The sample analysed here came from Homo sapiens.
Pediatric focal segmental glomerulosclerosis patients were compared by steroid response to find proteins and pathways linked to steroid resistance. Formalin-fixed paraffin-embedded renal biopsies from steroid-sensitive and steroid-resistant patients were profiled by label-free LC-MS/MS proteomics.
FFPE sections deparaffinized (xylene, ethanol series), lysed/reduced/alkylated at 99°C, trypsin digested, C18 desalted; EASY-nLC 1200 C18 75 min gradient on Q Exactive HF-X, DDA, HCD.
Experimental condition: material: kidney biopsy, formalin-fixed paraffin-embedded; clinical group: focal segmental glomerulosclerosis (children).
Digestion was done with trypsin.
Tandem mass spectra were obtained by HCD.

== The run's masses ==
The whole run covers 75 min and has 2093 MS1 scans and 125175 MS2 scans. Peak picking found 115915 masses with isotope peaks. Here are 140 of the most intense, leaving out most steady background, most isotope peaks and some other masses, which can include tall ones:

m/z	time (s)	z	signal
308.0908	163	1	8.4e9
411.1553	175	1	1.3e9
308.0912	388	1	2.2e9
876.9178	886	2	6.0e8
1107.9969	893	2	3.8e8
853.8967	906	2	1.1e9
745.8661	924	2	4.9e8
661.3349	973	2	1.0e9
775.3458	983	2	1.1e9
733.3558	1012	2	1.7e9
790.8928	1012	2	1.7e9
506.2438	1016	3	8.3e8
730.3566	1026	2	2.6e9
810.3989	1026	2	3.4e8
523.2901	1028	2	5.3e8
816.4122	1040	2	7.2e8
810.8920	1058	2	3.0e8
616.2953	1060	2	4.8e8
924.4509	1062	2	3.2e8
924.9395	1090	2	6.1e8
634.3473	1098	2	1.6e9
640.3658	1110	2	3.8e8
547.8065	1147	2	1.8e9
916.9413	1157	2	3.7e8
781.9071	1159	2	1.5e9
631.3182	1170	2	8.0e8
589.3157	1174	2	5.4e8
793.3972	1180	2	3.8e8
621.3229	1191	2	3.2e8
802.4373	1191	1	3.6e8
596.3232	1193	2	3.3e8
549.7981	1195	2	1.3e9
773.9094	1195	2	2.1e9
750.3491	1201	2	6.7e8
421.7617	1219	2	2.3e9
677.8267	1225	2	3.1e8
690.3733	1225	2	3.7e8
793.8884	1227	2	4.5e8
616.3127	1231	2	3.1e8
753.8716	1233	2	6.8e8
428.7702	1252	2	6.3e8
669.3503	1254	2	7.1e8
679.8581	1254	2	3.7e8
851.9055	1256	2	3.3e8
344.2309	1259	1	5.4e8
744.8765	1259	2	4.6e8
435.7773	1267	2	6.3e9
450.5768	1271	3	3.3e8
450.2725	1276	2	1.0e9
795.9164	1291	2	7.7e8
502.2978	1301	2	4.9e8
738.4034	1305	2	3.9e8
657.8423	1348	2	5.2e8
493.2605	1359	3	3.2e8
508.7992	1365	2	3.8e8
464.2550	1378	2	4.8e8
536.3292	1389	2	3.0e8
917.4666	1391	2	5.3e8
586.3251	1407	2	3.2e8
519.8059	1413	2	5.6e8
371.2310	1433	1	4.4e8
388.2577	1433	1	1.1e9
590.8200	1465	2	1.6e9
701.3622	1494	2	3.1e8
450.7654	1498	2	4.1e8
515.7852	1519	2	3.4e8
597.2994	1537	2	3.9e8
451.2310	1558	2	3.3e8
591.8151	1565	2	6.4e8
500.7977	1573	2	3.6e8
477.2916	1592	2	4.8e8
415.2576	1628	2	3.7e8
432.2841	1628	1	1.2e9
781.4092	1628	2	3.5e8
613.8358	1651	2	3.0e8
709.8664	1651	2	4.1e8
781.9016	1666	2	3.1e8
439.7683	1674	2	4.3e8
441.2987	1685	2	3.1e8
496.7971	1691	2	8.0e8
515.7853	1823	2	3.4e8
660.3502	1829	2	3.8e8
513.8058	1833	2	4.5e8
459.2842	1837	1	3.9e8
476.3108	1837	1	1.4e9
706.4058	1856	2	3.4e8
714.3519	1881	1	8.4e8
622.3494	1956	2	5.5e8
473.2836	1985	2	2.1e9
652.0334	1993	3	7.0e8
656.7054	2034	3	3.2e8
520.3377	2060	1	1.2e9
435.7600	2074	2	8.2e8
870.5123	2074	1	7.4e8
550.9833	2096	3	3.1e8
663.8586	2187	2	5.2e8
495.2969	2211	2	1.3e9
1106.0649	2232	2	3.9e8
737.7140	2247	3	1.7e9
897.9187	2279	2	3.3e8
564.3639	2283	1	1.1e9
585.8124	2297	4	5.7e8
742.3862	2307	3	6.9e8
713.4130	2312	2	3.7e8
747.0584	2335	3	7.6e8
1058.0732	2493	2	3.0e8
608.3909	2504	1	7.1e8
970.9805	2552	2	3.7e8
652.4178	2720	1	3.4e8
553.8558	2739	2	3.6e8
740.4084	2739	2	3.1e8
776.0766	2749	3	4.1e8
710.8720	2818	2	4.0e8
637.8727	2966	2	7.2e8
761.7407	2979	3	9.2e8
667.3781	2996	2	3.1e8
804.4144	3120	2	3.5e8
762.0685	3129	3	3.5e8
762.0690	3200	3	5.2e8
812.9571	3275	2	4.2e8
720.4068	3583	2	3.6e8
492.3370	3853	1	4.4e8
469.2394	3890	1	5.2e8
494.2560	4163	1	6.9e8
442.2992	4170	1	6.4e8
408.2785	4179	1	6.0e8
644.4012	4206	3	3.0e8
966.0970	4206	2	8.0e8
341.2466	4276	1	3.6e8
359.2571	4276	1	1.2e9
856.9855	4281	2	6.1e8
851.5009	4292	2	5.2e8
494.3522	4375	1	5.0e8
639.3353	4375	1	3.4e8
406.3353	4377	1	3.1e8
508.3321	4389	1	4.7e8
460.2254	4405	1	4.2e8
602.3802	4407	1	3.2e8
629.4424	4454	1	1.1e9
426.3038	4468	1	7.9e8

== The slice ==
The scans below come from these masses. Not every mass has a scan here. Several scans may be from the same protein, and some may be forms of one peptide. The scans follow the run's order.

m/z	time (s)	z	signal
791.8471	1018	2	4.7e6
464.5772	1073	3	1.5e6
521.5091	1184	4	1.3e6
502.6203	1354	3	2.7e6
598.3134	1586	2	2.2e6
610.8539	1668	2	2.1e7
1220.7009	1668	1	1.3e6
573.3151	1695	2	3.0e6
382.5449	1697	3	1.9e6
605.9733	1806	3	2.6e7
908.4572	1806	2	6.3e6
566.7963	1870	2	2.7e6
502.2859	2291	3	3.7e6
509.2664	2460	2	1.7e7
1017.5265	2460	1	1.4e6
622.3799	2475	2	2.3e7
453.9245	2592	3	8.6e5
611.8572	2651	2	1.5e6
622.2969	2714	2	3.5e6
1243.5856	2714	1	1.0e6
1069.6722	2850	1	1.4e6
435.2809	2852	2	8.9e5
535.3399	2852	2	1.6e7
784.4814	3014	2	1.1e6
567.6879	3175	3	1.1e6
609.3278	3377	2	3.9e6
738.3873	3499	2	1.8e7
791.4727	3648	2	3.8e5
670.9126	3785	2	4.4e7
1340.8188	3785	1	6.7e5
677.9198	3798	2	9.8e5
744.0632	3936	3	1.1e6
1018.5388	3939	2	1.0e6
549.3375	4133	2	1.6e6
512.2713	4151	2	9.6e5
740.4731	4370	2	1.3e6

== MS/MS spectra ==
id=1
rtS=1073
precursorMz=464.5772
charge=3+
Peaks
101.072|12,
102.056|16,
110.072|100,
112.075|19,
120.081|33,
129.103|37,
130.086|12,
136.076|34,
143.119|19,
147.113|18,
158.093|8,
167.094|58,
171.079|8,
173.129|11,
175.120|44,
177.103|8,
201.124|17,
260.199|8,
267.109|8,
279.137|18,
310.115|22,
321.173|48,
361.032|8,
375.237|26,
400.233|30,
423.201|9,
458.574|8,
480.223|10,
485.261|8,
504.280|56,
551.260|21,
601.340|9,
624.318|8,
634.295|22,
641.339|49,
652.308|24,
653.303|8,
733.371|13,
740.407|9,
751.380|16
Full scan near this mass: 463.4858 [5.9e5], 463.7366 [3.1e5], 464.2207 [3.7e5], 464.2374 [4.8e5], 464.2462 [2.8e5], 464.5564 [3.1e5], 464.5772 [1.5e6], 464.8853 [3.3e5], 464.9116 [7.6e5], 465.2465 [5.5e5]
Interpreted peaks:
175.120: y(1)
375.237: y(3)
504.280: y(4)
641.339: y(5)
321.173: y(5) 2+
740.407: y(6)
485.261: y(9) 2+
310.115: b(2)
423.201: b(3)
480.223: b(4)
551.260: b(5)
652.308: b(6)
751.380: b(7)
158.093: y(1)-NH3
624.318: y(5)-NH3
634.295: b(6)-H2O
733.371: b(7)-H2O
167.094: a(1)
458.574: p-H2O 3+
173.129: int(TV-CO)
201.124: int(TV)
267.109: int(HE)
102.056: Imm-E
110.072: Imm-H
Proposed peptide: H[Carbamidomethyl]DIGATVHELSR
How sure: low, 50%
Other candidates: [Carbamidomethyl]-HDIGATVHELSR, very low, 20%; something else, very low, 30%

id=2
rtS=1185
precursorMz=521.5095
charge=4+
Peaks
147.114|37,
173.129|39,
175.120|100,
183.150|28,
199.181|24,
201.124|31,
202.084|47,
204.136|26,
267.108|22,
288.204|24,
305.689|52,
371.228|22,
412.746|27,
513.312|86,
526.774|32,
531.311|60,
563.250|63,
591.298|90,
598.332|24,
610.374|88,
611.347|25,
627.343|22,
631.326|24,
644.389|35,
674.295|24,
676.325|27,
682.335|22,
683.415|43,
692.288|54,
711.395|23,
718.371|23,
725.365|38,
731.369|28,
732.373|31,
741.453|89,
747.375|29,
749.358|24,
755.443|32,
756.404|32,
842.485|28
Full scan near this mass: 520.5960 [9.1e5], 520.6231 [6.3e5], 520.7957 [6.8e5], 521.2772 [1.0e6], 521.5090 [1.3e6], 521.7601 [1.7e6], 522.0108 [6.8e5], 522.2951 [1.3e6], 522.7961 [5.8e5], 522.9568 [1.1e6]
Interpreted peaks:
175.120: y(1)
563.250: y(5)
692.288: y(6)
267.108: b(2)
526.774: b(10) 2+
591.298: b(11) 2+
371.228: int(K[Methyl]ID)
Proposed peptide: HESGASIK[Methyl]IDEPLEGSEDR
How sure: very low, 25%
Other candidates: HESGASIKID[Methyl]EPLEGSEDR, very low, 5%; something else, moderate, 70%

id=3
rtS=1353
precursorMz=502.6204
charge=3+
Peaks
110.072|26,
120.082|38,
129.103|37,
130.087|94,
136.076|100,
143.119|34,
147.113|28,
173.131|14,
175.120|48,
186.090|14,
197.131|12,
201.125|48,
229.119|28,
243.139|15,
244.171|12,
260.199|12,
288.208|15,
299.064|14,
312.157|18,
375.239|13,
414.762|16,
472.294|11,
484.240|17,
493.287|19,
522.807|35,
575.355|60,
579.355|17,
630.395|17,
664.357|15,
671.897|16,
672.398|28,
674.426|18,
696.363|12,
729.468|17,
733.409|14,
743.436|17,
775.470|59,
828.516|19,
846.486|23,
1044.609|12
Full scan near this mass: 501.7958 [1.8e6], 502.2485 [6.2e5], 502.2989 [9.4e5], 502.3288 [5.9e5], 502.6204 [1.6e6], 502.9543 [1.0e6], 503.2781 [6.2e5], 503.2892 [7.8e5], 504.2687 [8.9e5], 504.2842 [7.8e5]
Interpreted peaks:
175.120: y(1)
630.395: y(5)
729.468: y(6)
828.516: y(7)
414.762: y(7) 2+
1044.609: y(9)
522.807: y(9) 2+
579.355: y(10) 2+
671.897: y(12) 2+
136.076: Imm-Y
Proposed peptide: YGQISEVVVVK[Methyl]DR
How sure: moderate, 65%
Other candidates: YGQISEVVVVKD[Methyl]R, very low, 20%; something else, very low, 15%

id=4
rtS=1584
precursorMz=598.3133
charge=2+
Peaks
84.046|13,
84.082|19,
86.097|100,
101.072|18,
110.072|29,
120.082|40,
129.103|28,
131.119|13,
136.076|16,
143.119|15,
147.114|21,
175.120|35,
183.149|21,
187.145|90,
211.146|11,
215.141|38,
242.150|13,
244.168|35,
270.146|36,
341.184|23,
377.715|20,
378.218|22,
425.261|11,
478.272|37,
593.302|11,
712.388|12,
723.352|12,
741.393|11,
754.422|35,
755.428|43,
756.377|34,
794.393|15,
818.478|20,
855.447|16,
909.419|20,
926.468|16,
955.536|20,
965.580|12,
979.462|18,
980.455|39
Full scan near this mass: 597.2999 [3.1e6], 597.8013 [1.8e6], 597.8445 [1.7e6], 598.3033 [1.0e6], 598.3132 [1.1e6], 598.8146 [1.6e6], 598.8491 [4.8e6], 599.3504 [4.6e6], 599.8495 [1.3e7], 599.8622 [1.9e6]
Interpreted peaks:
175.120: y(1)
425.261: y(3)
756.377: y(6)
855.447: y(7)
926.468: y(8)
270.146: b(2)
341.184: b(3)
242.150: a(2)
84.046: Imm-Q-NH3
86.097: Imm-L/I
101.072: Imm-Q
110.072: Imm-H
Proposed peptide: [Formyl]-LQAVTDDHIR
How sure: high, 85%
Other candidates: something else, very low, 15%

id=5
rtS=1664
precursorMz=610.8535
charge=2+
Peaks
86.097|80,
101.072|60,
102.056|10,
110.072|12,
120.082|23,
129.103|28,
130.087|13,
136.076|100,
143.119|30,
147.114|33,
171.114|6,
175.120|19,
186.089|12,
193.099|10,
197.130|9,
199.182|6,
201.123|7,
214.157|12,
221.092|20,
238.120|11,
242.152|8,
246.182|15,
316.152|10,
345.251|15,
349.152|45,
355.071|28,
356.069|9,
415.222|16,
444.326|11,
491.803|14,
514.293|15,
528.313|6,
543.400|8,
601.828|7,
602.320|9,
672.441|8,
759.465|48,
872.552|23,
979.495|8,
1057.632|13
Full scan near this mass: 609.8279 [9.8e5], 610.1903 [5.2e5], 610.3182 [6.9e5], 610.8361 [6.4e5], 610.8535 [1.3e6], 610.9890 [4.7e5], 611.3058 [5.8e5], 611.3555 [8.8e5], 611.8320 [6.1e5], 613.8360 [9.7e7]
Interpreted peaks:
147.114: y(1)
246.182: y(2)
345.251: y(3)
444.326: y(4)
672.441: y(6)
759.465: y(7)
872.552: y(8)
1057.632: y(10)
221.092: b(2)
349.152: b(3)
129.103: y(1)-H2O
130.087: y(1)-NH3
491.803: y(9)-H2O 2+
193.099: a(2)
186.089: int(GQ)
201.123: int(IS)
214.157: int(QI-CO)
242.152: int(QI)
316.152: int(SEV)
415.222: int(SEVV)
86.097: Imm-L/I
101.072: Imm-Q
102.056: Imm-E
136.076: Imm-Y
Proposed peptide: YGQISEVVVVK
How sure: very high, 99%

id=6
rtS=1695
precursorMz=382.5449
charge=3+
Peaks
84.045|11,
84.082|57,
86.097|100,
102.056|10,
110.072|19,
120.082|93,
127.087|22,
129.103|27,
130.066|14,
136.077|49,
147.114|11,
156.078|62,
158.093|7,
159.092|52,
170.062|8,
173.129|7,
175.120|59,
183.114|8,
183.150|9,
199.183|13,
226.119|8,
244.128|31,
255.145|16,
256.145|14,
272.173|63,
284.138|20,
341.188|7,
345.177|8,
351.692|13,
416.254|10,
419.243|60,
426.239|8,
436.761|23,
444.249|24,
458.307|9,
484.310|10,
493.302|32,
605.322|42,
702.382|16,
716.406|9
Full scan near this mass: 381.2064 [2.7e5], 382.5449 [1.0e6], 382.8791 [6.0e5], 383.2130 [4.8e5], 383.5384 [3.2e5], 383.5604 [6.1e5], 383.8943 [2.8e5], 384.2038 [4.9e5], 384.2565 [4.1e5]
Interpreted peaks:
175.120: y(1)
272.173: y(2)
419.243: y(3)
605.322: y(4)
702.382: y(5)
351.692: y(5) 2+
244.128: b(2)
345.177: b(3)
444.249: b(4)
158.093: y(1)-NH3
255.145: y(2)-NH3
226.119: b(2)-H2O
426.239: b(4)-H2O
416.254: a(4)
256.145: int(PW-CO)
284.138: int(PW)
84.082: Imm-K-NH3
120.082: Imm-F
159.092: Imm-W
Proposed peptide: KDTVPWFPR
How sure: very high, 99%

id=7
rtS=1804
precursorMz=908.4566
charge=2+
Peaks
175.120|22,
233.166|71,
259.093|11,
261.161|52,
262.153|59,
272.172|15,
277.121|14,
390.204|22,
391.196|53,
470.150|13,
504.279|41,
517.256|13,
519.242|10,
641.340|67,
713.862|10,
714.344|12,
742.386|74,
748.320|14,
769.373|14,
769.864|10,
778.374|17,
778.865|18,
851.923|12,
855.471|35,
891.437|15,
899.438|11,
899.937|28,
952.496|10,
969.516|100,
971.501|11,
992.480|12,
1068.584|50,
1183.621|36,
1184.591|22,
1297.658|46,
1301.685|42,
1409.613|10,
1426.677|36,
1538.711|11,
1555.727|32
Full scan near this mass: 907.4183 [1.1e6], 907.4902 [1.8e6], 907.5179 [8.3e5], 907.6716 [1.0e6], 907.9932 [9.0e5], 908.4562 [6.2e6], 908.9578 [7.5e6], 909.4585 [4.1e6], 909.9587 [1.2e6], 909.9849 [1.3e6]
Interpreted peaks:
175.120: y(1)
262.153: y(2)
391.196: y(3)
504.279: y(4)
641.340: y(5)
742.386: y(6)
855.471: y(7)
969.516: y(8)
1068.584: y(9)
1183.621: y(10)
1297.658: y(11)
1555.727: y(13)
778.374: y(13) 2+
261.161: b(2)
390.204: b(3)
519.242: b(4)
748.320: b(6)
952.496: y(8)-NH3
1538.711: y(13)-NH3
769.864: y(13)-NH3 2+
769.373: b(13)-NH3 2+
233.166: a(2)
899.438: p-H2O 2+
899.937: p-NH3 2+
259.093: int(EE)
277.121: int(FE)
Proposed peptide: LFEENDVNLTHIESR
How sure: very high, 99%

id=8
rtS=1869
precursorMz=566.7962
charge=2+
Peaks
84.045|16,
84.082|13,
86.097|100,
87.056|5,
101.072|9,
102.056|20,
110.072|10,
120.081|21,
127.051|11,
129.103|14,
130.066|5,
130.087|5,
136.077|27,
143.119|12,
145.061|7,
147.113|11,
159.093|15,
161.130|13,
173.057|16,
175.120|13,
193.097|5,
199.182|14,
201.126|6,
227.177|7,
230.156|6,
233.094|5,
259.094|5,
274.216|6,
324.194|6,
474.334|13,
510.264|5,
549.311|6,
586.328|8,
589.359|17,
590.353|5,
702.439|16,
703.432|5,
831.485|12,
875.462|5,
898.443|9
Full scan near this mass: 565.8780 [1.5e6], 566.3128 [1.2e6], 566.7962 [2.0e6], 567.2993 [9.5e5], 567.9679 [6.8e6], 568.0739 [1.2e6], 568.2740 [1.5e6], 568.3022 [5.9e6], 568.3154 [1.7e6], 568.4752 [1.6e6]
Interpreted peaks: no assignments
Proposed peptide: unidentified

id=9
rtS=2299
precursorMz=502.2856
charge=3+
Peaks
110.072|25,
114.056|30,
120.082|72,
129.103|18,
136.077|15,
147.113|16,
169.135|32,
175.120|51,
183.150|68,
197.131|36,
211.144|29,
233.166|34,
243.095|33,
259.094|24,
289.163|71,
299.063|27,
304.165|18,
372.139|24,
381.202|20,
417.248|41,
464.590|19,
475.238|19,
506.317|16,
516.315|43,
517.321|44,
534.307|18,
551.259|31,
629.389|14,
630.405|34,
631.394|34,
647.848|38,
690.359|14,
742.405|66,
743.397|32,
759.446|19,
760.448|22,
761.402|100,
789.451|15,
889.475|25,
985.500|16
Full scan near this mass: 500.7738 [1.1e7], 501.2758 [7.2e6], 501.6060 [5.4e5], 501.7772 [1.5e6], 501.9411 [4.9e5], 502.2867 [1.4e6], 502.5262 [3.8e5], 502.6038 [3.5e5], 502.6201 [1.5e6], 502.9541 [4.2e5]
Interpreted peaks:
175.120: y(1)
289.163: y(2)
551.259: y(4)
761.402: y(6)
381.202: y(6) 2+
985.500: y(8)
647.848: y(11) 2+
464.590: y(12) 3+
211.144: b(2)
743.397: y(6)-H2O
183.150: a(2)
169.135: int(PV-CO)
197.131: int(PV)
534.307: int(PVLSH)
110.072: Imm-H
120.082: Imm-F
Proposed peptide: LPPVLSHPIFDNR
How sure: very high, 99%

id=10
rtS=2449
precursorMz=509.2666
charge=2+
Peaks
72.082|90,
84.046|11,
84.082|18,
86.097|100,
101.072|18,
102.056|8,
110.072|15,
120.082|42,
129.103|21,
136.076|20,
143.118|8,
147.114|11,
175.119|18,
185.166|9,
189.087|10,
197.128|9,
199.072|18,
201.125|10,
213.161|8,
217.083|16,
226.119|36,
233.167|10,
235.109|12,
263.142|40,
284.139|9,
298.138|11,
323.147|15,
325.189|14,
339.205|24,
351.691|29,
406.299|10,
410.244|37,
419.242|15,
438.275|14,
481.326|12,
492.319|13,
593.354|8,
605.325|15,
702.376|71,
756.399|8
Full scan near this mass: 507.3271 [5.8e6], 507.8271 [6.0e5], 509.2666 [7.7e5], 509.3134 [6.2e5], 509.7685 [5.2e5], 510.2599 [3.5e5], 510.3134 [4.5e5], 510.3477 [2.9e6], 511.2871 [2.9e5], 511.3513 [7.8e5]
Compared with scan 6, this peptide measures about 128.09 Da lighter. Shared peaks include scan 6's y(1), y(3), y(4), y(5) and y(5) 2+. Moved by the same mass: that scan's b(3) to 217.083 (b(2) here).
Interpreted peaks:
175.119: y(1)
419.242: y(3)
605.325: y(4)
702.376: y(5)
351.691: y(5) 2+
217.083: b(2)
199.072: b(2)-H2O
298.138: b(3)-H2O
189.087: a(2)
72.082: Imm-V
120.082: Imm-F
Proposed peptide: DTVPWFPR
How sure: very high, 99%

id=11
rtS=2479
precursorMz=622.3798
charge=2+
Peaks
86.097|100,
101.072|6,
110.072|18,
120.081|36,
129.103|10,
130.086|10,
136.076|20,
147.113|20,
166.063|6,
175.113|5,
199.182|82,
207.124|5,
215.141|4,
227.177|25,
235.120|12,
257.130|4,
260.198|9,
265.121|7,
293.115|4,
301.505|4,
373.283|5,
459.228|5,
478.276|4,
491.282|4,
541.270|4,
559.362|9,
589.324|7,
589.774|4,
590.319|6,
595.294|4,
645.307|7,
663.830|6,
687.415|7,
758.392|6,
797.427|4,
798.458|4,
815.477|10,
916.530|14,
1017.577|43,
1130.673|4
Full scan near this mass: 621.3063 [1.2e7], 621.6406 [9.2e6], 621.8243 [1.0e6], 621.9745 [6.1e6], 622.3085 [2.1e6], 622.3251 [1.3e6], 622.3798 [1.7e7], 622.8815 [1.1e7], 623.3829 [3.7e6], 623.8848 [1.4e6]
Interpreted peaks:
147.113: y(1)
260.198: y(2)
373.283: y(3)
559.362: y(4)
687.415: y(5)
815.477: y(6)
916.530: y(7)
1017.577: y(8)
227.177: b(2)
129.103: y(1)-H2O
130.086: y(1)-NH3
798.458: y(6)-NH3
199.182: a(2)
215.141: int(IT)
86.097: Imm-L/I
101.072: Imm-Q
Proposed peptide: LITTQQWLIK
How sure: very high, 99%

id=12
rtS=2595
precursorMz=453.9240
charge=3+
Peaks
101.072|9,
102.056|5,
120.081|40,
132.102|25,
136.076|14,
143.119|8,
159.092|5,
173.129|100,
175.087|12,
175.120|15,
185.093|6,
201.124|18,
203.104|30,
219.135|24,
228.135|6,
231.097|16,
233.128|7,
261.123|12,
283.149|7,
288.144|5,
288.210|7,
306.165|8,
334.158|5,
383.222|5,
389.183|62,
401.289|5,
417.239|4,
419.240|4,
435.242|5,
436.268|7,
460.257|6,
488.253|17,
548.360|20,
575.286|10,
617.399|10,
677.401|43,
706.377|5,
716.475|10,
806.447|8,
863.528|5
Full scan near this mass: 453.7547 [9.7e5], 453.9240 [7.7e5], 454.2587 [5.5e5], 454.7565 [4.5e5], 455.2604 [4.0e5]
Interpreted peaks:
617.399: y(5)
716.475: y(6)
863.528: y(7)
334.158: b(2)
143.119: y(1)-H2O
306.165: a(2)
101.072: Imm-Q
120.081: Imm-F
136.076: Imm-Y
159.092: Imm-W
Proposed peptide: FWYFVSQLKK[Methyl]
How sure: very low, 20%
Other candidates: FWYFVSQLK[Methyl]K, very low, 20%; something else, low, 60%

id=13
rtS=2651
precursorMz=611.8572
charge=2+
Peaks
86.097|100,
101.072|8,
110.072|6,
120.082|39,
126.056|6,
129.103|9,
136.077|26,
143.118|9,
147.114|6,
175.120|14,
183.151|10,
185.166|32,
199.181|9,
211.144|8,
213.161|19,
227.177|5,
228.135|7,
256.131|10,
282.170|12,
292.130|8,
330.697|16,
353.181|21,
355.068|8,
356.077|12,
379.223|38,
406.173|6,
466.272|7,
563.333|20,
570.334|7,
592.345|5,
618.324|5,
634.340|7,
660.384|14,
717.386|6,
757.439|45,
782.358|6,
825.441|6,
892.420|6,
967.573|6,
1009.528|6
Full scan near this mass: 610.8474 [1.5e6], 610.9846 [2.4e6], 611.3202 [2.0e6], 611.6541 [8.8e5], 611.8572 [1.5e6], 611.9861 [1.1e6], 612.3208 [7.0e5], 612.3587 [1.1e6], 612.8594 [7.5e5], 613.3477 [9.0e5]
Interpreted peaks:
175.120: y(1)
563.333: y(5)
282.170: y(5) 2+
330.697: y(6) 2+
379.223: y(7) 2+
967.573: y(9)
256.131: b(2)
353.181: b(3)
466.272: b(4)
660.384: b(6)
757.439: b(7)
228.135: a(2)
183.151: int(LP-CO)
211.144: int(LP)
86.097: Imm-L/I
Proposed peptide: [Formyl]-NLPLPPPPPPR
How sure: high, 85%
Other candidates: something else, very low, 15%

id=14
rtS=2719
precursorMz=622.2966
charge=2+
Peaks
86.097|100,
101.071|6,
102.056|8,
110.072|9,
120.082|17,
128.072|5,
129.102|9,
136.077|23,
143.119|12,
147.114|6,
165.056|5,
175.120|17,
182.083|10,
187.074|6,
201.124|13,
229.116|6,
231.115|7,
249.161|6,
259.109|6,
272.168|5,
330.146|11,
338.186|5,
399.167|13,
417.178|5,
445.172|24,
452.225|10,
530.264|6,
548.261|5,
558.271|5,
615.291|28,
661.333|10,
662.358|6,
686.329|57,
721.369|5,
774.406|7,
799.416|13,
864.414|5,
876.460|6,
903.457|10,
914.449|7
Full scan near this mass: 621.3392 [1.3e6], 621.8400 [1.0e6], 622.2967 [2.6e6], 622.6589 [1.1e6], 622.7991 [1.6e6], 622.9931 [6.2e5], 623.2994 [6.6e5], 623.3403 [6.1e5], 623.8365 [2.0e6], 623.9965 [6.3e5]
Interpreted peaks:
175.120: y(1)
338.186: y(2)
452.225: y(3)
615.291: y(4)
686.329: y(5)
799.416: y(6)
914.449: y(7)
259.109: b(2)
330.146: b(3)
445.172: b(4)
558.271: y(9)-NH3 2+
231.115: a(2)
417.178: a(4)
187.074: int(AD)
86.097: Imm-L/I
101.071: Imm-Q
120.082: Imm-F
136.077: Imm-Y
Proposed peptide: [Gln->pyro-Glu]-QFADIAYNYR
How sure: very high, 99%

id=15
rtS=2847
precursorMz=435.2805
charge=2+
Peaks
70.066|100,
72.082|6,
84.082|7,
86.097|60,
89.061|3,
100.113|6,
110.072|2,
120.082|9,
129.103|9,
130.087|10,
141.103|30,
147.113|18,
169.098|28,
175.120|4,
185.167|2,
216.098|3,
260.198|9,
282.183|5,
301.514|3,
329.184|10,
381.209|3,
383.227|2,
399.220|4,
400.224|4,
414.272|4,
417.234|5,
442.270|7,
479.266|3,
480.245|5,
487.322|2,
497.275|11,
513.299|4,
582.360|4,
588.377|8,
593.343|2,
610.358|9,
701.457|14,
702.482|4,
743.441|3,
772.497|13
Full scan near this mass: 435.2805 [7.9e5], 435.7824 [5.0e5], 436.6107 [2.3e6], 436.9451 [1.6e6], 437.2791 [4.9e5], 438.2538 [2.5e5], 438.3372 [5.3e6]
Interpreted peaks:
147.113: y(1)
260.198: y(2)
487.322: y(4)
588.377: y(5)
701.457: y(6)
772.497: y(7)
169.098: b(2)
282.183: b(3)
383.227: b(4)
497.275: b(5)
610.358: b(6)
129.103: y(1)-H2O
130.087: y(1)-NH3
479.266: b(5)-H2O
480.245: b(5)-NH3
141.103: a(2)
582.360: a(6)
216.098: int(TN)
329.184: int(LTN)
442.270: int(LTNI)
70.066: Imm-P
84.082: Imm-K-NH3
86.097: Imm-L/I
Proposed peptide: PALTNIIK
How sure: very high, 99%

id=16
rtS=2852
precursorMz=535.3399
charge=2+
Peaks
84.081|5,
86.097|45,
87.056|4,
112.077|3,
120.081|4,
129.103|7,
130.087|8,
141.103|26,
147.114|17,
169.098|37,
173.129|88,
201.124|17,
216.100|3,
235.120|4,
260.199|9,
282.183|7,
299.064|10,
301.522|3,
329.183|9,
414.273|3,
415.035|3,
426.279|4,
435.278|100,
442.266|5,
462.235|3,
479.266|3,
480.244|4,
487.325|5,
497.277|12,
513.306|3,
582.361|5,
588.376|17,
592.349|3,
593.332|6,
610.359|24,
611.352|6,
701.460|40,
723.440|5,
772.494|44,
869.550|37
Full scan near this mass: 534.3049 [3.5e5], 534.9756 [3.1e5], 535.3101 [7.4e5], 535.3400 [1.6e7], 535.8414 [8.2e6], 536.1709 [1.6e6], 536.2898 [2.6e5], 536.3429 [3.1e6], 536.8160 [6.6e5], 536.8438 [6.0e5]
Against scan 15, this peptide measures about 200.12 Da heavier. The two peak together, so the shorter may have broken off the longer in the ion source. The peaks in common include that scan's y(1), y(2), y(4), y(5), y(6) and y(7).
Interpreted peaks:
147.114: y(1)
260.199: y(2)
487.325: y(4)
588.376: y(5)
701.460: y(6)
772.494: y(7)
869.550: y(8)
435.278: y(8) 2+
201.124: b(2)
129.103: y(1)-H2O
130.087: y(1)-NH3
173.129: a(2)
141.103: int(PA-CO)
169.098: int(PA)
216.100: int(TN)
282.183: int(LPA)
329.183: int(LTN)
442.266: int(LTNI)
497.277: int(PALTN)
610.359: int(PALTNI)
84.081: Imm-K-NH3
86.097: Imm-L/I
87.056: Imm-N
Proposed peptide: SLPALTNIIK
How sure: very high, 99%

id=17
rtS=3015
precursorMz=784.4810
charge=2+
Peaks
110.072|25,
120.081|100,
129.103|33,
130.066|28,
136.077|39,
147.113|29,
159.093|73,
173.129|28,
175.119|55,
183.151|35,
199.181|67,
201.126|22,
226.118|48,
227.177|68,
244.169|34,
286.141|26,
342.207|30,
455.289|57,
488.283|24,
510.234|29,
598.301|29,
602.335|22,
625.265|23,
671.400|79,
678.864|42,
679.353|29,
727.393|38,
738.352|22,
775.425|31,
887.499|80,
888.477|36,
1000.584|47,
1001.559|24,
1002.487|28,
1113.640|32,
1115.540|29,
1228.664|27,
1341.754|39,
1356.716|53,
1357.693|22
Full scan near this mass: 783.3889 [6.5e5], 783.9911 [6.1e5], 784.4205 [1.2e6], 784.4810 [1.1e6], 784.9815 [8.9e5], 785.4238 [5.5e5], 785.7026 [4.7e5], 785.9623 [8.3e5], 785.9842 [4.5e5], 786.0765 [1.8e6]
Interpreted peaks:
175.119: y(1)
887.499: y(8)
1000.584: y(9)
671.400: y(12) 2+
227.177: b(2)
455.289: b(4)
199.181: a(2)
342.207: int(ILD)
Proposed peptide: IILDLISESPIK[Methyl]GR
How sure: very low, 25%
Other candidates: IILDLISE[Methyl]SPIKGR, very low, 10%; something else, moderate, 65%

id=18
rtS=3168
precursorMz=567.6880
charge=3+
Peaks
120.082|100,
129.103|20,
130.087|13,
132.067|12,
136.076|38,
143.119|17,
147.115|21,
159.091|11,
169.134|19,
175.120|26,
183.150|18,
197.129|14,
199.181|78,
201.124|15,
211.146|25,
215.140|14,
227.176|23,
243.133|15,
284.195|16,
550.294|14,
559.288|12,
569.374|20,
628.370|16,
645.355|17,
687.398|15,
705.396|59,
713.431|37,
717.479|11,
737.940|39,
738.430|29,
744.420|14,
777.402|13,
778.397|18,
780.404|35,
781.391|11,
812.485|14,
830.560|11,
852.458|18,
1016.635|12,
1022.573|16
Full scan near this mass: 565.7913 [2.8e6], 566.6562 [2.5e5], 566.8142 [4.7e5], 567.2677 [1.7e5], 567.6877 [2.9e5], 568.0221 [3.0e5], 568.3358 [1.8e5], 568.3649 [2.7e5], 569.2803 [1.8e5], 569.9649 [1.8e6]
Interpreted peaks:
147.115: y(1)
717.479: y(6)
830.560: y(7)
1016.635: y(8)
687.398: y(11) 2+
737.940: y(12) 2+
227.176: b(2)
130.087: y(1)-NH3
628.370: y(10)-NH3 2+
199.181: a(2)
569.374: int(WLIK[Dimethyl])
159.091: Imm-W
Proposed peptide: LITTQQWLIK[Dimethyl]LTSK
How sure: very low, 35%
Other candidates: something else, moderate, 65%

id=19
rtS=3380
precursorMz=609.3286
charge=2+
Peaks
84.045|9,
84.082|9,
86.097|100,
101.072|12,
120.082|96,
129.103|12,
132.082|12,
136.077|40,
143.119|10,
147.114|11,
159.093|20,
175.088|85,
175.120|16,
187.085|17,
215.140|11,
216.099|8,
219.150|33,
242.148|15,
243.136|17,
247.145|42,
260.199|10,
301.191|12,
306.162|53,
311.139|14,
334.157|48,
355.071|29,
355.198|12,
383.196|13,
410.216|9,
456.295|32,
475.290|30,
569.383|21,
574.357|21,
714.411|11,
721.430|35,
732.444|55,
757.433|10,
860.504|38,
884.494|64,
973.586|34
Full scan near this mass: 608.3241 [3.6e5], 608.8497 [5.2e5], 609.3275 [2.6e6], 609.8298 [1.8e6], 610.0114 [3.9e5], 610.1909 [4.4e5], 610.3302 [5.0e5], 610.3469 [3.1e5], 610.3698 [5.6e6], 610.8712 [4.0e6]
Interpreted peaks:
147.114: y(1)
260.199: y(2)
475.290: y(4)
574.357: y(5)
721.430: y(6)
884.494: y(7)
334.157: b(2)
129.103: y(1)-H2O
306.162: a(2)
216.099: int(SQ)
219.150: int(FV-CO)
247.145: int(FV)
311.139: int(YF)
84.045: Imm-Q-NH3
84.082: Imm-K-NH3
86.097: Imm-L/I
101.072: Imm-Q
120.082: Imm-F
136.077: Imm-Y
159.093: Imm-W
Proposed peptide: FWYFVSQLK
How sure: very high, 99%

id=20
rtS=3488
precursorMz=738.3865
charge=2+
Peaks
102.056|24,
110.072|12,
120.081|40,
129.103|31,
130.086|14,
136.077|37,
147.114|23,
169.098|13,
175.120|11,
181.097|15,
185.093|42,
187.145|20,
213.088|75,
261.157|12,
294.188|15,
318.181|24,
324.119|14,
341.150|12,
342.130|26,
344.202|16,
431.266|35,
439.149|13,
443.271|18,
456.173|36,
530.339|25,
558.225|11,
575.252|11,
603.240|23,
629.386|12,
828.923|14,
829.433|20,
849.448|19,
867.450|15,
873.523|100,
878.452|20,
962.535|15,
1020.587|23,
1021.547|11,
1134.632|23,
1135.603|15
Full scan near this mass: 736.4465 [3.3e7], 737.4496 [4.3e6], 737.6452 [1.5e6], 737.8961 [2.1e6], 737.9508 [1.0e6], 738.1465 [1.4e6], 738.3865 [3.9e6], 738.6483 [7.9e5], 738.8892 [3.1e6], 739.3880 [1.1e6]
Interpreted peaks:
147.114: y(1)
261.157: y(2)
318.181: y(3)
431.266: y(4)
530.339: y(5)
629.386: y(6)
873.523: y(8)
1020.587: y(9)
1134.632: y(10)
213.088: b(2)
342.130: b(3)
456.173: b(4)
603.240: b(5)
129.103: y(1)-H2O
130.086: y(1)-NH3
324.119: b(3)-H2O
439.149: b(4)-NH3
185.093: a(2)
575.252: a(5)
341.150: int(PEN)
102.056: Imm-E
120.081: Imm-F
Proposed peptide: DPENFPFVVLGNK
How sure: very high, 99%

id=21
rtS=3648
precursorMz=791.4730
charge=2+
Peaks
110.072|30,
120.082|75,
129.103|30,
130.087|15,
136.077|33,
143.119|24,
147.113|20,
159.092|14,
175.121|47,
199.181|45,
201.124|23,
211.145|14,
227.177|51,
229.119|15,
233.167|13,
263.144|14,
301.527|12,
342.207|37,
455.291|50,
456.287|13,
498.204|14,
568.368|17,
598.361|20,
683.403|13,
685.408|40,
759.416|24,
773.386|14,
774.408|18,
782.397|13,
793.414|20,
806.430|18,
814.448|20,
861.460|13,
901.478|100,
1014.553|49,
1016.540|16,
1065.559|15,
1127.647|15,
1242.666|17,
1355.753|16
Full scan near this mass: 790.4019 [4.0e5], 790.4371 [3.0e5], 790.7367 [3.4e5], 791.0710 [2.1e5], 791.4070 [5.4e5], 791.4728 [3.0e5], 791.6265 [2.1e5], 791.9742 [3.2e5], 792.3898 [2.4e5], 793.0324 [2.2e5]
Interpreted peaks:
175.121: y(1)
598.361: y(5)
685.408: y(6)
814.448: y(7)
901.478: y(8)
1014.553: y(9)
1127.647: y(10)
1242.666: y(11)
1355.753: y(12)
227.177: b(2)
455.291: b(4)
568.368: b(5)
199.181: a(2)
201.124: int(IS)
211.145: int(PI)
229.119: int(LD)
Proposed peptide: IILDLISESPIK[Formyl]GR
How sure: high, 85%
Other candidates: something else, very low, 15%

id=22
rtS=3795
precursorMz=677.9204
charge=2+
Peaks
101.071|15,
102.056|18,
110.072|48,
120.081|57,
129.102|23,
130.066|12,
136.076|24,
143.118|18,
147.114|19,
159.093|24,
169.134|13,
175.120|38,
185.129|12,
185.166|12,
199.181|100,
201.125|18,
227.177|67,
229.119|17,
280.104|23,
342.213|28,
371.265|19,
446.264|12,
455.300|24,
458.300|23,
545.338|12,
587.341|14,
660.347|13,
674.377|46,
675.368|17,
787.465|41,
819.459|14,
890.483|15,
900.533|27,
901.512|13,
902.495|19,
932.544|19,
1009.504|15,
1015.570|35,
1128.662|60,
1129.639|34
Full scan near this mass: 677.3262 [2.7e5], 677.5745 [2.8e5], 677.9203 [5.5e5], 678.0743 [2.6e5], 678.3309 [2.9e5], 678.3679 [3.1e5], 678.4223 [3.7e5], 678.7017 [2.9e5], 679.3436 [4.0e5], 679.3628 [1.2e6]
Interpreted peaks: no assignments
Proposed peptide: unassigned

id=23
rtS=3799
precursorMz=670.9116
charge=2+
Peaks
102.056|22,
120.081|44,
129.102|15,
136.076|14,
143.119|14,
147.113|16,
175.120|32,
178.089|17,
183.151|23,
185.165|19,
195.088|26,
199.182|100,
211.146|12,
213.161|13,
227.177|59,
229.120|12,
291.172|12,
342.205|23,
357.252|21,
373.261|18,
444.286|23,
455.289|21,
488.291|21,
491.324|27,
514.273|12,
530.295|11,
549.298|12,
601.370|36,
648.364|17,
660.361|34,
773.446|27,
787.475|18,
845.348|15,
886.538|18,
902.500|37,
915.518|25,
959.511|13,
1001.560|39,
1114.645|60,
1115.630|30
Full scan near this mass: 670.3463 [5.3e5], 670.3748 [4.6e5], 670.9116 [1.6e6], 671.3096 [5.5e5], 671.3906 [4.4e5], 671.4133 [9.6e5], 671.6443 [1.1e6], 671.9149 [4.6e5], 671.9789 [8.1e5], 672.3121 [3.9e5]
Relative to scan 21, this peptide measures about 241.12 Da lighter. Recurring here: scan 21's b(2) and b(4). Moved by the same mass: scan 21's y(6) to 444.286 (y(4) here), y(8) to 660.361 (y(6) here), y(9) to 773.446 (y(7) here), y(10) to 886.538 (y(8) here), y(11) to 1001.560 (y(9) here).
Interpreted peaks:
147.113: y(1)
357.252: y(3)
444.286: y(4)
660.361: y(6)
773.446: y(7)
886.538: y(8)
1001.560: y(9)
1114.645: y(10)
227.177: b(2)
455.289: b(4)
129.102: y(1)-H2O
199.182: a(2)
183.151: int(PI-CO)
211.146: int(PI)
229.120: int(LD)
342.205: int(ILD)
102.056: Imm-E
Proposed peptide: IILDLISESPIK
How sure: very high, 99%

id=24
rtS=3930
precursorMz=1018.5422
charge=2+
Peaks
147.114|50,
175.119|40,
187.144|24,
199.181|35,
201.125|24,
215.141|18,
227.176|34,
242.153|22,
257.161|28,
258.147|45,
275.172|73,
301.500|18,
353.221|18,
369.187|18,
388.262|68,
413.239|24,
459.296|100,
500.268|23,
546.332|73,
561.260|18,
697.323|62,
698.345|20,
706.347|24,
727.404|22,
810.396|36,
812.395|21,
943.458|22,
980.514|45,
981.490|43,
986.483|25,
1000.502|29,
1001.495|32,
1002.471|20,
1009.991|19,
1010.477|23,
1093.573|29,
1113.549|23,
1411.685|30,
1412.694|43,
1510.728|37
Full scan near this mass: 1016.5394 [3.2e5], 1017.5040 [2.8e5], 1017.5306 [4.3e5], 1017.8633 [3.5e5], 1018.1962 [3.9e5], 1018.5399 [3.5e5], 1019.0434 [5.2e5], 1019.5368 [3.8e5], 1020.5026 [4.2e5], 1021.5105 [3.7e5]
Interpreted peaks:
147.114: y(1)
275.172: y(2)
388.262: y(3)
459.296: y(4)
546.332: y(5)
697.323: y(6)
810.396: y(7)
980.514: y(9)
1093.573: y(10)
227.176: b(2)
413.239: b(4)
500.268: b(5)
727.404: b(7)
943.458: b(9)
257.161: y(2)-H2O
258.147: y(2)-NH3
199.181: a(2)
201.125: int(SI)
242.153: int(LQ)
Proposed peptide: ILADSINSEIGILC[Trioxidation]SALQK
How sure: high, 90%

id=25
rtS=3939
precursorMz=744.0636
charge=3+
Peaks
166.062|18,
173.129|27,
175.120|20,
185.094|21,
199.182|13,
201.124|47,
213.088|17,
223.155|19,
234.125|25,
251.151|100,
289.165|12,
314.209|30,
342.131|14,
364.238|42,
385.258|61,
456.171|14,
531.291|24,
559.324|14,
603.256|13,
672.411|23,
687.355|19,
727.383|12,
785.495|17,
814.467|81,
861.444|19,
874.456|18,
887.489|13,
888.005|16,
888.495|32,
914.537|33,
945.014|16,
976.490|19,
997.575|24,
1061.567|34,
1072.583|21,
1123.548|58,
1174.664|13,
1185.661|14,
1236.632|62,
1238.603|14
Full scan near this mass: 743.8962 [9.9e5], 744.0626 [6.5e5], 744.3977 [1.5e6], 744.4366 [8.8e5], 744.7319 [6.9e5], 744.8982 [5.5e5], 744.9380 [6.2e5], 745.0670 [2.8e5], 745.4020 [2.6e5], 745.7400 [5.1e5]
Compared with scan 20, this peptide measures about 754.41 Da heavier. The peaks in common include that scan's b(2), b(3) and b(4). Shifted by that mass: that scan's y(3) to 1072.583 (y(9) here), y(4) to 1185.661 (y(10) here).
Interpreted peaks:
175.120: y(1)
289.165: y(2)
531.291: y(4)
1072.583: y(9)
1185.661: y(10)
814.467: y(14) 2+
888.005: y(15) 2+
945.014: y(16) 2+
213.088: b(2)
342.131: b(3)
456.171: b(4)
727.383: b(13)-H2O 2+
185.094: a(2)
Proposed peptide: DPENFPFVVLGNK[Methyl]IDLENR
How sure: low, 55%
Other candidates: DPENFPFVVLGNKID[Methyl]LENR, very low, 20%; something else, very low, 25%

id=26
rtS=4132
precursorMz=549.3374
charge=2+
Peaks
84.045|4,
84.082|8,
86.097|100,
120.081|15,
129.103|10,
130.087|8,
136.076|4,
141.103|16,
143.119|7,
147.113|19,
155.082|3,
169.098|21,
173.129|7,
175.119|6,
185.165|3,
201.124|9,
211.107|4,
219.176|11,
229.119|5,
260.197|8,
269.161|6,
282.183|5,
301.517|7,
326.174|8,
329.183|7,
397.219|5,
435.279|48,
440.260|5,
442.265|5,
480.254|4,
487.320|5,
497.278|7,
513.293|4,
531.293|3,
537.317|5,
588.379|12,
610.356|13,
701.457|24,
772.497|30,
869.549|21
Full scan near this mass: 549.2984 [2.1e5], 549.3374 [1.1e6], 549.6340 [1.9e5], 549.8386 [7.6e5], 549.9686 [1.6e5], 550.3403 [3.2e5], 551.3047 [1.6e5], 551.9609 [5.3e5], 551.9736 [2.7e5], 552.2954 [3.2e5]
Compared with scan 16, this peptide measures about 28.00 Da heavier. Shared peaks include that scan's y(1), y(2), y(4), y(5), y(6), y(7), y(8) and y(8) 2+. Shifted by that mass: scan 16's b(2) to 229.119.
Interpreted peaks:
147.113: y(1)
260.197: y(2)
487.320: y(4)
588.379: y(5)
701.457: y(6)
772.497: y(7)
869.549: y(8)
435.279: y(8) 2+
229.119: b(2)
326.174: b(3)
129.103: y(1)-H2O
130.087: y(1)-NH3
211.107: b(2)-H2O
201.124: a(2)
141.103: int(PA-CO)
169.098: int(PA)
282.183: int(LPA)
329.183: int(LTN)
442.265: int(LTNI)
497.278: int(PALTN)
610.356: int(PALTNI)
84.082: Imm-K-NH3
86.097: Imm-L/I
Proposed peptide: [Formyl]-SLPALTNIIK
How sure: high, 85%
Other candidates: something else, very low, 15%

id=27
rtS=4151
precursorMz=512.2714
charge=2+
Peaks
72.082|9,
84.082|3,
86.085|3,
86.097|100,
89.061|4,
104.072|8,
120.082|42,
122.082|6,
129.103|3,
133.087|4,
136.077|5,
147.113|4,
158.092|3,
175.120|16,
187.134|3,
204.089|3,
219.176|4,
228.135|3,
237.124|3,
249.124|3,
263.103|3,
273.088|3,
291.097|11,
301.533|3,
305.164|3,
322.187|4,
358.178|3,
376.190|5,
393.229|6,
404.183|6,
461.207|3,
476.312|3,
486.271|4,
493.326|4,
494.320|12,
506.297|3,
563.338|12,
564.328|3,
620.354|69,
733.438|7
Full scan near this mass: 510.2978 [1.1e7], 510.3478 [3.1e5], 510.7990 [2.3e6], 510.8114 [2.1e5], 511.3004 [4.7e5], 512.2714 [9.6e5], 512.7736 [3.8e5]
Interpreted peaks:
175.120: y(1)
322.187: y(2)
393.229: y(3)
563.338: y(5)
620.354: y(6)
733.438: y(7)
291.097: b(2)
404.183: b(3)
461.207: b(4)
158.092: y(1)-NH3
305.164: y(2)-NH3
273.088: b(2)-H2O
263.103: a(2)
376.190: a(3)
228.135: int(LGG)
86.097: Imm-L/I
120.082: Imm-F
Proposed peptide: [Formyl]-DFLGGLAFR
How sure: high, 85%
Other candidates: something else, very low, 15%

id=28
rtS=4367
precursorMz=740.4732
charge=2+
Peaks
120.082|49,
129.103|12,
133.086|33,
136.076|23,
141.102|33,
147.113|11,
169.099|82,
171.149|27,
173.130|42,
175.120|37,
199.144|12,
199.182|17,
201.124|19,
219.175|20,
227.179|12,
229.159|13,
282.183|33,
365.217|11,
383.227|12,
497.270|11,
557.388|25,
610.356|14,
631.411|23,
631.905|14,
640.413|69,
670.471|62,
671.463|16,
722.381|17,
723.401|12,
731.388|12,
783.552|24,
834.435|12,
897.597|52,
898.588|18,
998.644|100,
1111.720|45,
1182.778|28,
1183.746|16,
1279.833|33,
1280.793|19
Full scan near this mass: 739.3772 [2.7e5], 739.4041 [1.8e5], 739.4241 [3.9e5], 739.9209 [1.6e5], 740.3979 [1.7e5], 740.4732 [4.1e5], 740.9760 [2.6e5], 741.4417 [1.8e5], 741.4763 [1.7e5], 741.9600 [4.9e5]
Against scan 16, this peptide measures about 410.27 Da heavier. The peaks in common include scan 16's b(2). Moved by the same mass: that scan's y(1) to 557.388 (y(4) here), y(2) to 670.471 (y(5) here), y(4) to 897.597 (y(7) here), y(5) to 998.644 (y(8) here), y(6) to 1111.720 (y(9) here).
Interpreted peaks:
175.120: y(1)
557.388: y(4)
670.471: y(5)
783.552: y(6)
897.597: y(7)
998.644: y(8)
1111.720: y(9)
1182.778: y(10)
1279.833: y(11)
640.413: y(11) 2+
201.124: b(2)
631.411: y(11)-H2O 2+
631.905: y(11)-NH3 2+
173.130: a(2)
141.102: int(PA-CO)
169.099: int(PA)
199.182: int(II-CO)
227.179: int(II)
282.183: int(LPA)
Proposed peptide: SLPALTNIIK[Formyl]ILR
How sure: high, 90%

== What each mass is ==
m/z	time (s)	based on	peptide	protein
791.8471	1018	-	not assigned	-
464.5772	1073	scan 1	H[Carbamidomethyl]DIGATVHELSR (uncertain)	PAH, if the peptide is right
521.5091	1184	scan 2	HESGASIK[Methyl]IDEPLEGSEDR (only a guess)	HNRNPK, if the peptide is right
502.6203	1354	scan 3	YGQISEVVVVK[Methyl]DR (site uncertain)	CIRBP
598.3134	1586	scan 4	[Formyl]-LQAVTDDHIR	BLVRB
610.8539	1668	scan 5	YGQISEVVVVK	CIRBP
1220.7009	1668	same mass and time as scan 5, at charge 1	YGQISEVVVVK	CIRBP
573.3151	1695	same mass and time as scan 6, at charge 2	KDTVPWFPR	PAH
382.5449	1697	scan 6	KDTVPWFPR	PAH
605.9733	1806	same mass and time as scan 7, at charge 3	LFEENDVNLTHIESR	PAH
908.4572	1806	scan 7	LFEENDVNLTHIESR	PAH
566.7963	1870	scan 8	not assigned	-
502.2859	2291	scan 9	LPPVLSHPIFDNR	RELA
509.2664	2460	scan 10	DTVPWFPR	PAH
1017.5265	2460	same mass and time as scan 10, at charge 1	DTVPWFPR	PAH
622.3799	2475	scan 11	LITTQQWLIK	MT-ATP6
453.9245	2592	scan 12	FWYFVSQLKK[Methyl] (only a guess)	RPL18A, if the peptide is right
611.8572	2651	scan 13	[Formyl]-NLPLPPPPPPR	HNRNPK
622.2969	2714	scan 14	[Gln->pyro-Glu]-QFADIAYNYR	PAH
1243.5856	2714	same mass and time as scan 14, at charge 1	[Gln->pyro-Glu]-QFADIAYNYR	PAH
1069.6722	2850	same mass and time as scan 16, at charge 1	SLPALTNIIK	PAH
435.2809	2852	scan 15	PALTNIIK	PAH
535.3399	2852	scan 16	SLPALTNIIK	PAH
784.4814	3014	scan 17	IILDLISESPIK[Methyl]GR (only a guess)	HNRNPK, if the peptide is right
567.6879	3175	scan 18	LITTQQWLIK[Dimethyl]LTSK (only a guess)	MT-ATP6, if the peptide is right
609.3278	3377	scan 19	FWYFVSQLK	RPL18A
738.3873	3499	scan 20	DPENFPFVVLGNK	RAB7A
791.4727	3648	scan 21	IILDLISESPIK[Formyl]GR	HNRNPK
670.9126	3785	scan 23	IILDLISESPIK	HNRNPK
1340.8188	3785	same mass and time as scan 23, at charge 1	IILDLISESPIK	HNRNPK
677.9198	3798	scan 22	not assigned	-
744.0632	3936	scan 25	DPENFPFVVLGNK[Methyl]IDLENR (uncertain)	RAB7A, if the peptide is right
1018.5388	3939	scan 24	ILADSINSEIGILC[Trioxidation]SALQK	PAH
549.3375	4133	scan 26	[Formyl]-SLPALTNIIK	PAH
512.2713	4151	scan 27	[Formyl]-DFLGGLAFR	PAH
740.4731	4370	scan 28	SLPALTNIIK[Formyl]ILR	PAH

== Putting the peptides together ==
- Scans 3 and 5: 2 peptides of Cold-inducible RNA-binding protein (CIRBP, Q14011). These scans cover residues 29-41 of its 172 residues.
- Scans 6, 7, 10, 14, 15, 16, 24, 26, 27 and 28: 9 peptides of Phenylalanine-4-hydroxylase (PAH, P00439). These scans cover residues 54-68, 87-99, 115-123, 160-169, 253-261 and 432-450 of its 452 residues. Scan 1 may belong here too.
- Scans 13, 21 and 23: 3 peptides of Heterogeneous nuclear ribonucleoprotein K (HNRNPK, P61978). These scans cover residues 208-221 and 306-316 of its 463 residues. Scans 2 and 17 may belong here too.